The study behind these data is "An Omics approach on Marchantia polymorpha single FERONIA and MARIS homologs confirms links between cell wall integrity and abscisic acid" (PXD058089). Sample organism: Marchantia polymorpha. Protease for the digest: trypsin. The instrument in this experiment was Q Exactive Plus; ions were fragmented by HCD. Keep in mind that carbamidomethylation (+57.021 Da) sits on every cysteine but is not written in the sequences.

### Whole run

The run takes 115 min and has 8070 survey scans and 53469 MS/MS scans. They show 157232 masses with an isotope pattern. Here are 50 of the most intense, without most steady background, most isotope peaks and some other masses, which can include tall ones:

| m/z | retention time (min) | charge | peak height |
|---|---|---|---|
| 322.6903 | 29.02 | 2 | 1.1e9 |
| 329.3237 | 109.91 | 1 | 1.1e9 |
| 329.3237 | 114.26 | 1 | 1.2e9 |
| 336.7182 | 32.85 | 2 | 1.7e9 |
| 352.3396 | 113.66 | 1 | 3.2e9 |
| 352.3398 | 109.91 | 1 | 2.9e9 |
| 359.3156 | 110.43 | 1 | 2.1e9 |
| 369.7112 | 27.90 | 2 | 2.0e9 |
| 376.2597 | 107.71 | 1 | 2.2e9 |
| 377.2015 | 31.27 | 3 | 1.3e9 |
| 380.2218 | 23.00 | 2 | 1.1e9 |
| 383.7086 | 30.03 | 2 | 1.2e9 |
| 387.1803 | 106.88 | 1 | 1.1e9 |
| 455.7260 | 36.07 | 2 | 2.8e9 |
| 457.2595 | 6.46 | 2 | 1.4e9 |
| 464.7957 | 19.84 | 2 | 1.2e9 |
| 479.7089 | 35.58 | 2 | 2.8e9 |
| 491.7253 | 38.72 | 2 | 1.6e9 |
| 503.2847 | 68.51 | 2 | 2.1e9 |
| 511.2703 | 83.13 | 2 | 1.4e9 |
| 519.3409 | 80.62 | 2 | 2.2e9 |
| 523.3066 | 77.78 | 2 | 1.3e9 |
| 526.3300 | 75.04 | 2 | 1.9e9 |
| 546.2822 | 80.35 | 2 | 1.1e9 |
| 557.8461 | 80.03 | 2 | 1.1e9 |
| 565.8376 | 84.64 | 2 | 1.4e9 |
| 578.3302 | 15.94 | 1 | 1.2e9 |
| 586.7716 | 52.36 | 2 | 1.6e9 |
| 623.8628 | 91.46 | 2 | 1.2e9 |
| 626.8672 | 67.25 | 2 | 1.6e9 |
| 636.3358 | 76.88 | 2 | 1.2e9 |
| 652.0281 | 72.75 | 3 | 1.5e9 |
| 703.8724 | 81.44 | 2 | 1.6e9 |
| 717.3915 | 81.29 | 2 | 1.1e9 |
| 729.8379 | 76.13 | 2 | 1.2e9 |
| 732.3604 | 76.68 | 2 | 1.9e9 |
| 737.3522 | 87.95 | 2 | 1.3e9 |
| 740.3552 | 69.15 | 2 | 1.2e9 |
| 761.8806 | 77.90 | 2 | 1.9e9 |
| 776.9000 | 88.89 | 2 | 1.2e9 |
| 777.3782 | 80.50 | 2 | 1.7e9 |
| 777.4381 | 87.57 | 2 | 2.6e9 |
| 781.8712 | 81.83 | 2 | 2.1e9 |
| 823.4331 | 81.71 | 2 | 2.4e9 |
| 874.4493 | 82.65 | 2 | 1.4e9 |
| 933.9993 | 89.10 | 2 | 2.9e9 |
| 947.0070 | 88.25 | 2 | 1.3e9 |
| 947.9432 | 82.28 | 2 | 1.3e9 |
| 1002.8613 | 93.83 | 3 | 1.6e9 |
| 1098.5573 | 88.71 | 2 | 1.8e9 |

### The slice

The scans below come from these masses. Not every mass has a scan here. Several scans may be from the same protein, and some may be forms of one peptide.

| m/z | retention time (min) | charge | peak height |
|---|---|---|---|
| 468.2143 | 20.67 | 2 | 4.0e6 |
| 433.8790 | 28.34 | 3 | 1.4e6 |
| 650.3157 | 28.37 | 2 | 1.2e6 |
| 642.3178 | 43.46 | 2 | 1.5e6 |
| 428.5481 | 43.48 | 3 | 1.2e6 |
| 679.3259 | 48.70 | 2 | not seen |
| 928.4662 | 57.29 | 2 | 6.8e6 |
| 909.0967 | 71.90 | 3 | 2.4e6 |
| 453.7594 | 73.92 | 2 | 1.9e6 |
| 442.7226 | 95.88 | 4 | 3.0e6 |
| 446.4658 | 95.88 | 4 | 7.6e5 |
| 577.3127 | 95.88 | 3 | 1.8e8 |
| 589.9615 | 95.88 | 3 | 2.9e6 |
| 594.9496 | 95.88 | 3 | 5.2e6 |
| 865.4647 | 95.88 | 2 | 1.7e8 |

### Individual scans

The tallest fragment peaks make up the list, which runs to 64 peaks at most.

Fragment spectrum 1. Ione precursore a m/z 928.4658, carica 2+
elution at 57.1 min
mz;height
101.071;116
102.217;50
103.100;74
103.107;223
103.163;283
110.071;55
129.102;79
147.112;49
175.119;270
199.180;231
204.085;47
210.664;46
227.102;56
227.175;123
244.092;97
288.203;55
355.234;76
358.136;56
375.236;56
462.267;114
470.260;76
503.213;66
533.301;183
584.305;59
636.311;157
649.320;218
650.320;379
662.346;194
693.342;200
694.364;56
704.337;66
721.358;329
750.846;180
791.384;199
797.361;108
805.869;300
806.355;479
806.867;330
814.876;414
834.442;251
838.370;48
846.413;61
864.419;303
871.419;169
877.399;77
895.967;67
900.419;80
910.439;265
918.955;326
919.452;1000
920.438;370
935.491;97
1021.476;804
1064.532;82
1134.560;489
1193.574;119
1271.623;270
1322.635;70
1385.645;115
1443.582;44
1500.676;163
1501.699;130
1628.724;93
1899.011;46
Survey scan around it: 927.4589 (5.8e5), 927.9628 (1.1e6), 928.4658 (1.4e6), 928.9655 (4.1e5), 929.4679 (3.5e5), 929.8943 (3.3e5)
Fragment matches: y1 +R = 175.119; y2 +L = 288.203; y3 +S = 375.236; y4 +S = 462.267; y5 +A = 533.301; y6 +E = 662.346; y7 +E = 791.384; y8 +E = 920.438; y9 +T = 1021.476; y10 +L = 1134.560; y11 +H = 1271.623; y11^2+ = 636.311; y12 +N = 1385.645; y12^2+ = 693.342; y13 +D = 1500.676; y13^2+ = 750.846; y14 +Q = 1628.724; y14^2+ = 814.876; y15^2+ +I = 871.419; b2 +LI = 227.175; b3 +Q = 355.234; b4 +D = 470.260; b5 +N = 584.305; b6 +H = 721.358; b7 +L = 834.442; b8 +T = 935.491; b9 +E = 1064.532; b10 +E = 1193.574; b11 +E = 1322.635; y14-18^2+ = 805.869; y14-17^2+ = 806.355; b6-17 = 704.337; a2 = 199.180; parent-18^2+ = 918.955; parent-17^2+ = 919.452; QD internal = 244.092; QDN internal = 358.136; Imm-Q = 101.071; Imm-H = 110.071
Likeliest peptide: LIQDNHLTEEEASSLR as its M+1 isotope (prob. 99%)

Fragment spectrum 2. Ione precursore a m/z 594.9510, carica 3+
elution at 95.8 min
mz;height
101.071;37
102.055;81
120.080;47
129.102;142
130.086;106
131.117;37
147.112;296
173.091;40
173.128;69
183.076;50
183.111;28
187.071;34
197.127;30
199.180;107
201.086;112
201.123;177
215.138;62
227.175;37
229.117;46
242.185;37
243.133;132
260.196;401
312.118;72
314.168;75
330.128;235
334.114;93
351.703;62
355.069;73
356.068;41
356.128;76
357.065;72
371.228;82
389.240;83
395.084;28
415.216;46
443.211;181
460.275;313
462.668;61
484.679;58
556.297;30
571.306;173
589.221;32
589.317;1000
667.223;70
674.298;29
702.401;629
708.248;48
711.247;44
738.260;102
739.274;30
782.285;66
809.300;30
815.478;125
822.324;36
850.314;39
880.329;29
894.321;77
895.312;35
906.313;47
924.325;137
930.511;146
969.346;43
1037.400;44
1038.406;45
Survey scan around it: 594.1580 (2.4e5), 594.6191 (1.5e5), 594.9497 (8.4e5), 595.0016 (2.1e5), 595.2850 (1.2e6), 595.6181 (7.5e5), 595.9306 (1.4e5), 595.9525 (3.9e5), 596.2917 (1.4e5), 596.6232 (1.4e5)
Fragment matches: y1 +K = 147.112; y2 +I = 260.196; y3 +E = 389.240; y4 +A = 460.275; y5 +E = 589.317; y6 +I = 702.401; y6^2+ = 351.703; y7 +L = 815.478; y8 +D = 930.511; b2 +IS = 201.123; b6 = 711.247; b7 +A = 782.285; y1-18 = 129.102; y1-17 = 130.086; y2-18 = 242.185; y3-18 = 371.228; y5-18 = 571.306; b2-18 = 183.111; a2 = 173.128; EA-28 internal = 173.091; EA-18 internal = 183.076; AD internal = 187.071; LI-28 internal = 199.180; EA internal = 201.086; IE-28 internal = 215.138; LI internal = 227.175; DL internal = 229.117; IE internal = 243.133; EAE-18 internal = 312.118; IEA internal = 314.168; EAE internal = 330.128; IEAE internal = 443.211; Imm-Q = 101.071; Imm-E = 102.055
Likeliest peptide: ISTVQEAADLIEAEIK + an iron(III) ion in place of three protons (+52.911 Da) (site open) (prob. 90%)

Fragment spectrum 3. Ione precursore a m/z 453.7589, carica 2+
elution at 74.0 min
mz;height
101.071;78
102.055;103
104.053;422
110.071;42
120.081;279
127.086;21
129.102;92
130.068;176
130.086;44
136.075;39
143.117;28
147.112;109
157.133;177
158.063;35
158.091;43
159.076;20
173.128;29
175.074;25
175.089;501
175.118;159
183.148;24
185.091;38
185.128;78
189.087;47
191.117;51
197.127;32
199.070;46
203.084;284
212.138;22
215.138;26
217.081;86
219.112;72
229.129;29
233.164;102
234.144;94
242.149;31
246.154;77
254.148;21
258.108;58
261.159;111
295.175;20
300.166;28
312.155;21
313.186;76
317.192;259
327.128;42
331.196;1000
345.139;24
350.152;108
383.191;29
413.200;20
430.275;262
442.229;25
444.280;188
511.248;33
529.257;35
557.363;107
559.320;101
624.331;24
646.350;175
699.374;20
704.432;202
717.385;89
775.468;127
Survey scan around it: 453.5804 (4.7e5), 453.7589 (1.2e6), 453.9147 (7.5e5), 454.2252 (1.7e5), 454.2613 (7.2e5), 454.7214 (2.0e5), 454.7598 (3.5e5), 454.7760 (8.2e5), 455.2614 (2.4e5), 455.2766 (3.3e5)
Fragment matches: y1 +K = 147.112; y2 +S = 234.144; y3 +P = 331.196; y4 +I = 444.280; y5 +L = 557.363; y6 +F = 704.432; y7 +A = 775.468; b2 +MA = 203.084; b3 +F = 350.152; y1-18 = 129.102; y1-17 = 130.086; y3-18 = 313.186; a2 = 175.089; PS internal = 185.091; AF-28 internal = 191.117; AF internal = 219.112; FL-28 internal = 233.164; FL internal = 261.159; Imm-M = 104.053; Imm-F = 120.081
Likeliest peptide: MAFLIPSK (prob. 99%)
Another precursor seems to contribute: ALQESLASELAAR (3+, m/z 453.58): y1 = 175.118; b2 = 185.128; y2 = 246.154; y3 = 317.192; y4 = 430.275; b4 = 442.229; b5 = 529.257; y5 = 559.320; y6 = 646.350; y7 = 717.385

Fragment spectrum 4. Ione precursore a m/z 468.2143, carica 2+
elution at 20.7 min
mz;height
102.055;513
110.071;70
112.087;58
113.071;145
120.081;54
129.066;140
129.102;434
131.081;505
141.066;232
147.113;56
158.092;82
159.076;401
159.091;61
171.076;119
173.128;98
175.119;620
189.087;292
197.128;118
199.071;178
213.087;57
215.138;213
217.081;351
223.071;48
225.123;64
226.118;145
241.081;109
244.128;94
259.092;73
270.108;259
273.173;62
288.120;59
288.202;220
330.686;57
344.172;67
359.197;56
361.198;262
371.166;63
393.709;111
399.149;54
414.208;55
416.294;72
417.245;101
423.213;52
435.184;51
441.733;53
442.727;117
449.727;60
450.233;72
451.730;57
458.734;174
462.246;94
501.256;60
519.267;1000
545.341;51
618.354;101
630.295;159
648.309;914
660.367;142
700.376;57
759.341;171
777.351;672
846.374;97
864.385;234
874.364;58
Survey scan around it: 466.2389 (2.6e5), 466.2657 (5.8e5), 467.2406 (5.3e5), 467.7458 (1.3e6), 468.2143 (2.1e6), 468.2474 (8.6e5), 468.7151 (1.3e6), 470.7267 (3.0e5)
Fragment matches: y1 +R = 175.119; y2 +W = 361.198; y3 +T = 462.246; y4 +G = 519.267; y5 +E = 648.309; y6 +E = 777.351; y7 +S = 864.385; b2 +AS = 159.076; b3 +E = 288.120; y1-17 = 158.092; y2-17 = 344.172; y4-18 = 501.256; y5-18 = 630.295; y6-18 = 759.341; y7-18 = 846.374; b2-18 = 141.066; b3-18 = 270.108; b4-18 = 399.149; a2 = 131.081; SE-28 internal = 189.087; SE-18 internal = 199.071; SE internal = 217.081; EE-18 internal = 241.081; EE internal = 259.092; Imm-E = 102.055; Imm-R-17 = 112.087; Imm-W = 159.091
Likeliest peptide: ASEEGTWR (prob. 99%)

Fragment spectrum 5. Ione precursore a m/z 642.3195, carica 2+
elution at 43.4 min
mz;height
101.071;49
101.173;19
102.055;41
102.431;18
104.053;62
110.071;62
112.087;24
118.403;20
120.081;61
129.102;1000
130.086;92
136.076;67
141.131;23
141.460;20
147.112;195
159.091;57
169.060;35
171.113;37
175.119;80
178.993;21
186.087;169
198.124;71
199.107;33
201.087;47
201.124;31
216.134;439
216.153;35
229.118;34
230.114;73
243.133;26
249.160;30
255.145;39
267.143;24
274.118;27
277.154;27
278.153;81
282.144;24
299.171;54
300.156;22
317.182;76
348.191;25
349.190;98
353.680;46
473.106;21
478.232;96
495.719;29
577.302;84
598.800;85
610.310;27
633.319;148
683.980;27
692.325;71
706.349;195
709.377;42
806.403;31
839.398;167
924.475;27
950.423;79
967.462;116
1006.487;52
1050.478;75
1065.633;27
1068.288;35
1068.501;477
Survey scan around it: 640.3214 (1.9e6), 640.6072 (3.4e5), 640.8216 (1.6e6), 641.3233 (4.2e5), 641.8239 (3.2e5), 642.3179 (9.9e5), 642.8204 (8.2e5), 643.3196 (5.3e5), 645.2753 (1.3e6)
Fragment matches: y1 +K = 147.112; y2 +M = 278.153; y3 +A = 349.190; y4 +E = 478.232; y5 +V = 577.302; y6 +D = 692.325; y7 +F = 839.398; y8 +Q = 967.462; y9 +T = 1068.501; y10^2+ +K = 598.800; b2 +SK = 216.134; b3 +T = 317.182; b7 = 806.403; b9 +EA = 1006.487; y1-18 = 129.102; y1-17 = 130.086; y8-17 = 950.423; b2-18 = 198.124; b2-17 = 199.107; b3-18 = 299.171; b3-17 = 300.156; parent-18^2+ = 633.319; EA internal = 201.087; VE-28 internal = 201.124; VE internal = 229.118; TQ internal = 230.114; Imm-Q = 101.071; Imm-E = 102.055; Imm-M = 104.053; Imm-F = 120.081
Likeliest peptide: SKTQFDVEAMK (prob. 99%)

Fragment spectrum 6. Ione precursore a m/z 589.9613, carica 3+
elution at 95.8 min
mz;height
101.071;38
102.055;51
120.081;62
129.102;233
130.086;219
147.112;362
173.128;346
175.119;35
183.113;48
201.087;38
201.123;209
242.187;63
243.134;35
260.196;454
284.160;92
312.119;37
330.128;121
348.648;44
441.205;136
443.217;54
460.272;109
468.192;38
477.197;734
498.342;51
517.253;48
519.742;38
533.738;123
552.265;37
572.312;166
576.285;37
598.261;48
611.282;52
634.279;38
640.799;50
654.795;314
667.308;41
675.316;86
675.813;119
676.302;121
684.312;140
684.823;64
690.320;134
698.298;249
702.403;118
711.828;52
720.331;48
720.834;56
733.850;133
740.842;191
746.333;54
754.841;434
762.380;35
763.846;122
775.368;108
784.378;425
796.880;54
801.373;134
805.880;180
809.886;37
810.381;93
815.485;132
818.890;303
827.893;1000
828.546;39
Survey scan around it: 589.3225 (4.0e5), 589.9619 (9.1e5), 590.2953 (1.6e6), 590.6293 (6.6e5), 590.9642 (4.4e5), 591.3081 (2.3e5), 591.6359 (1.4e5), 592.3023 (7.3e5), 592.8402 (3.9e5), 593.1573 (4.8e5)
Against scan 2, the neutral mass is about 14.97 Da lighter. Shared peaks include that scan's b2, y1, y2, y4, y6 and y7.
Fragment matches: y1 +K = 147.112; y2 +I = 260.196; y4 +AE = 460.272; y6 +IE = 702.403; y7 +L = 815.485; y13^2+ = 733.850; y14^2+ +T = 784.378; y15^2+ +S = 827.893; y15^3+ = 552.265; b2 +IS = 201.123; y1-18 = 129.102; y1-17 = 130.086; y2-18 = 242.187; y11-18^2+ = 611.282; y12-18^2+ = 675.316; y14-18^2+ = 775.368; y15-18^2+ = 818.890; b2-18 = 183.113; b3-18 = 284.160; a2 = 173.128; EA internal = 201.087; IE internal = 243.134; EAE-18 internal = 312.119; EAE internal = 330.128; Imm-Q = 101.071; Imm-E = 102.055; y12-18^2+ isotope = 675.813
Likeliest peptide: ISTVQEAADLIEAEIK + a calcium ion in place of two protons (+37.947 Da) (site open) (prob. 90%)

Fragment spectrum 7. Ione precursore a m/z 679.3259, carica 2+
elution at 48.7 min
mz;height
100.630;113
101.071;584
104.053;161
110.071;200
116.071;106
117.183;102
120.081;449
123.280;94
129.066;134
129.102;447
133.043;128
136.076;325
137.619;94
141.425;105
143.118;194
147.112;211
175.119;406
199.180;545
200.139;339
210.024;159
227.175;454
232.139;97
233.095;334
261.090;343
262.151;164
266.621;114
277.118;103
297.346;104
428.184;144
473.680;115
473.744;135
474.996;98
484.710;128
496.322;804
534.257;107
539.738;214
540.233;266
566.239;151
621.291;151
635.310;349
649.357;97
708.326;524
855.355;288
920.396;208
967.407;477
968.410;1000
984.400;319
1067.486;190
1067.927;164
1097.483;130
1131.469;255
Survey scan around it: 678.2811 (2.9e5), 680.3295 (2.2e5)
Fragment matches: y1 +R = 175.119; y2 +S = 262.151; y5 +GTN = 534.257; y6 +S = 621.291; y7 +S = 708.326; y8 +M[+15.9949] = 855.355; y8^2+ = 428.184; y9 +E = 984.400; y10 +F = 1131.469; y10^2+ = 566.239; b2 +IL = 227.175; a2 = 199.180; Imm-M = 104.053; Imm-F = 120.081
Likeliest peptide: ILFEM[+15.9949]SSGTNSR (prob. 99%)

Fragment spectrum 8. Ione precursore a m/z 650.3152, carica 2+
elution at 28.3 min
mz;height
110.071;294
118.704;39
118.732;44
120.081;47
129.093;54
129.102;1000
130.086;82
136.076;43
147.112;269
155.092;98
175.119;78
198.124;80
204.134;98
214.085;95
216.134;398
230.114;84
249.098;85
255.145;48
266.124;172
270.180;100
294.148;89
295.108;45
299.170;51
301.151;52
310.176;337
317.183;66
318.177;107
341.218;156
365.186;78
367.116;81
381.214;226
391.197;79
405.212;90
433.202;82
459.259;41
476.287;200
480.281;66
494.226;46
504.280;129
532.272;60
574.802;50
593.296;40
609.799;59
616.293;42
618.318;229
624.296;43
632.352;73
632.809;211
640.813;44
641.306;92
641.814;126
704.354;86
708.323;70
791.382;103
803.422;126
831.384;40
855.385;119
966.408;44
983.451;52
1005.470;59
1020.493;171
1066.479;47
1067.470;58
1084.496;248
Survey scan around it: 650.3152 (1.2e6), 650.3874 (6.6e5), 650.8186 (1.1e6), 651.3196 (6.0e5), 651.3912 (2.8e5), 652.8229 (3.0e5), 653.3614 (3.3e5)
Compared with scan 5, the neutral mass is about 15.99 Da heavier. Shared peaks include scan 5's b2, b3 and y1. Shifted by that mass: that scan's y2 to 294.148, y3 to 365.186, y4 to 494.226, y5 to 593.296, y6 to 708.323.
Fragment matches: y1 +K = 147.112; y2 +M[+15.9949] = 294.148; y3 +A = 365.186; y4 +E = 494.226; y5 +V = 593.296; y6 +D = 708.323; y7 +F = 855.385; y8 +Q = 983.451; y9 +T = 1084.496; b2 +SK = 216.134; b3 +T = 317.183; y1-18 = 129.102; y1-17 = 130.086; y9-64 = 1020.493; y9-18 = 1066.479; y9-17 = 1067.470; b2-18 = 198.124; b3-18 = 299.170; parent-64^2+ = 618.318; parent-18^2+ = 641.306; Imm-F = 120.081
Likeliest peptide: SKTQFDVEAM[+15.9949]K (prob. 99%)

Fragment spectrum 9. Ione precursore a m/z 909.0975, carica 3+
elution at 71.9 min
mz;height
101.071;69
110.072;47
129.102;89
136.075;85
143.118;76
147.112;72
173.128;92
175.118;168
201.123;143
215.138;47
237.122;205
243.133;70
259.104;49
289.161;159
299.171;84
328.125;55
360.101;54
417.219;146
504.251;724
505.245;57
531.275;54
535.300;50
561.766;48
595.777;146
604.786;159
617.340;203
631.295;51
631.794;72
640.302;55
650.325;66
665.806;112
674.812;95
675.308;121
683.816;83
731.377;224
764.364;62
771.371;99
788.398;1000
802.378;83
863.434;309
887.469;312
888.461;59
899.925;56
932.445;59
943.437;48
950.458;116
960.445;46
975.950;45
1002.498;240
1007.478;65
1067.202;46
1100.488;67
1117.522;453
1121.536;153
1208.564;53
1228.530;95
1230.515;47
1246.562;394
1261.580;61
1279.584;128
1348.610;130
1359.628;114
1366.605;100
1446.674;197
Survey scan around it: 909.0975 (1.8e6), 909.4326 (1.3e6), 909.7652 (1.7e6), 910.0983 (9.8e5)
Fragment matches: y1 +R = 175.118; y2 +N = 289.161; y3 +Q = 417.219; y4 +S = 504.251; y5 +I = 617.340; y6 +N = 731.377; y7 +G = 788.398; y8 +V = 887.469; y9 +D = 1002.498; y10 +D = 1117.522; y11 +E = 1246.562; y13 +SL = 1446.674; b3 +GLQ = 299.171; b5 +VH = 535.300; b6 +D = 650.325; b7 +N = 764.364; b8 +V = 863.434; b9 +S = 950.458; b10 +G = 1007.478; b11 +N = 1121.536; b12 +S = 1208.564; b12^2+ = 604.786; b13 +A = 1279.584; b13^2+ = 640.302; b14^2+ +S = 683.816; y7-17 = 771.371; y10-17 = 1100.488; b9-18 = 932.445; b12-18^2+ = 595.777; b13-18 = 1261.580; b13-18^2+ = 631.295; b13-17^2+ = 631.794; b14-18 = 1348.610; b14-18^2+ = 674.812; b14-17^2+ = 675.308; b19-18^2+ = 960.445; a2 = 143.118; SL-28 internal = 173.128; SL internal = 201.123; LE-28 internal = 215.138; LE internal = 243.133; SGN internal = 259.104; EDD internal = 360.101; Imm-Q = 101.071; Imm-H = 110.072
Likeliest peptide: GLQVHDNVSGNSASLEDDVGNISQNR (prob. 99%)

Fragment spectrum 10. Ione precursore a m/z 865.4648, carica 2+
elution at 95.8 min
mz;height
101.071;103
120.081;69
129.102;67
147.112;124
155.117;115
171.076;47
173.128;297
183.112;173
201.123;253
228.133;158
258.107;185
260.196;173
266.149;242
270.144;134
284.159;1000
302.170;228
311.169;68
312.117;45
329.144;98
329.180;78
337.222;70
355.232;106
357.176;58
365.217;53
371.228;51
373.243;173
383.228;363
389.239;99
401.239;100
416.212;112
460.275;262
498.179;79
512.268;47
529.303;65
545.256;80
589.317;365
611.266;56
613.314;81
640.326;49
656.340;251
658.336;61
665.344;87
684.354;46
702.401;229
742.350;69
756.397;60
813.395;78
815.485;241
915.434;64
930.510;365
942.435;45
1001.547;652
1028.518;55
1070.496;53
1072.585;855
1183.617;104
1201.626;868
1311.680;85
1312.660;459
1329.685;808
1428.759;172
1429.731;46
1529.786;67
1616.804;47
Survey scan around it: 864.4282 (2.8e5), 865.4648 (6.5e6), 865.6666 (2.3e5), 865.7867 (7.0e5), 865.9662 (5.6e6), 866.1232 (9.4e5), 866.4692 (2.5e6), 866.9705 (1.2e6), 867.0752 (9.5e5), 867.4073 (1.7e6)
Against scan 6, this peptide measures about 37.95 Da lighter. Recurring here: scan 6's b2, y1, y2, y4, y6 and y7.
Fragment matches: y1 +K = 147.112; y2 +I = 260.196; y3 +E = 389.239; y4 +A = 460.275; y5 +E = 589.317; y6 +I = 702.401; y7 +L = 815.485; y8 +D = 930.510; y9 +A = 1001.547; y10 +A = 1072.585; y11 +E = 1201.626; y12 +Q = 1329.685; y12^2+ = 665.344; y13 +V = 1428.759; b2 +IS = 201.123; b3 +T = 302.170; b4 +V = 401.239; b6 +QE = 658.336; b9 +AAD = 915.434; b10 +L = 1028.518; y1-18 = 129.102; y3-18 = 371.228; y11-18 = 1183.617; y12-18 = 1311.680; y12-17 = 1312.660; y12-18^2+ = 656.340; y14-18^2+ = 756.397; b2-18 = 183.112; b3-18 = 284.159; b4-18 = 383.228; b5-17 = 512.268; b6-18 = 640.326; a2 = 173.128; a4 = 373.243; VQ internal = 228.133; QE internal = 258.107; TVQ-18 internal = 311.169; QEA internal = 329.144; TVQ internal = 329.180; VQE internal = 357.176; STVQ internal = 416.212; Imm-Q = 101.071
Likeliest peptide: ISTVQEAADLIEAEIK (prob. 99%)

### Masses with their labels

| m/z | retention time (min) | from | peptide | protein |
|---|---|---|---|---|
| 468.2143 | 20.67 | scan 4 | ASEEGTWR | SOUL heme-binding protein (A0A2R6W813) |
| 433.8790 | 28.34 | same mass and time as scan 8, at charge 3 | SKTQFDVEAM[+15.9949]K | Acyl-coenzyme A oxidase (A0A176W9Z7) |
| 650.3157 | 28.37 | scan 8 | SKTQFDVEAM[+15.9949]K | Acyl-coenzyme A oxidase (A0A176W9Z7) |
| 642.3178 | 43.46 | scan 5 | SKTQFDVEAMK | Acyl-coenzyme A oxidase (A0A176W9Z7) |
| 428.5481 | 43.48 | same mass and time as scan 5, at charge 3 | SKTQFDVEAMK | Acyl-coenzyme A oxidase (A0A176W9Z7) |
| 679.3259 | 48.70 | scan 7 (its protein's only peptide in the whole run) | ILFEM[+15.9949]SSGTNSR | SWI/SNF-like complex subunit BAF250 C-terminal domain-containing protein (A0A176WDY0) (rests on one peptide) |
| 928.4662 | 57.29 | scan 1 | LIQDNHLTEEEASSLR as its M+1 isotope | Acyl-coenzyme A oxidase (A0A176W9Z7) |
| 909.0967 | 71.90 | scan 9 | GLQVHDNVSGNSASLEDDVGNISQNR | RING-type E3 ubiquitin transferase (A0A176W9Z3) |
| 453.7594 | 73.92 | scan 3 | MAFLIPSK | SOUL heme-binding protein (A0A2R6W813) |
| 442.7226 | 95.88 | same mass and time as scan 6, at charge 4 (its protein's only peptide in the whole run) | ISTVQEAADLIEAEIK and a calcium ion in place of two protons (+37.947 Da), position not fixed by the fragments | Acyl carrier protein (A0A176VNJ3) (rests on one peptide) |
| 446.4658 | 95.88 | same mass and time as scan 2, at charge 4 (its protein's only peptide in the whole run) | ISTVQEAADLIEAEIK, carrying an iron(III) ion in place of three protons (+52.911 Da) at an undetermined site | Acyl carrier protein (A0A176VNJ3) (rests on one peptide) |
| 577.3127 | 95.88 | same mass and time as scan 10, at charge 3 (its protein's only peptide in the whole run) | ISTVQEAADLIEAEIK | Acyl carrier protein (A0A176VNJ3) (rests on one peptide) |
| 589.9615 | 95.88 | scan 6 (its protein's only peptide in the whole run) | ISTVQEAADLIEAEIK with a calcium ion in place of two protons (+37.947 Da) (unlocalised) | Acyl carrier protein (A0A176VNJ3) (rests on one peptide) |
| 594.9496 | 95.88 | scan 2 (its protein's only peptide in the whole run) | ISTVQEAADLIEAEIK and an iron(III) ion in place of three protons (+52.911 Da), position not fixed by the fragments | Acyl carrier protein (A0A176VNJ3) (rests on one peptide) |
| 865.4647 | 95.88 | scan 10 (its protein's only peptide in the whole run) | ISTVQEAADLIEAEIK | Acyl carrier protein (A0A176VNJ3) (rests on one peptide) |

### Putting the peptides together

- Scans 1, 5 and 8: 2 peptides of Acyl-coenzyme A oxidase (AXG93_2090s1070, A0A176W9Z7). These scans cover residues 18-28 and 81-96 of its 682 residues.
- Scans 3 and 4: 2 peptides of SOUL heme-binding protein (MARPO_0131s0003, A0A2R6W813). These scans cover residues 185-200 of its 290 residues.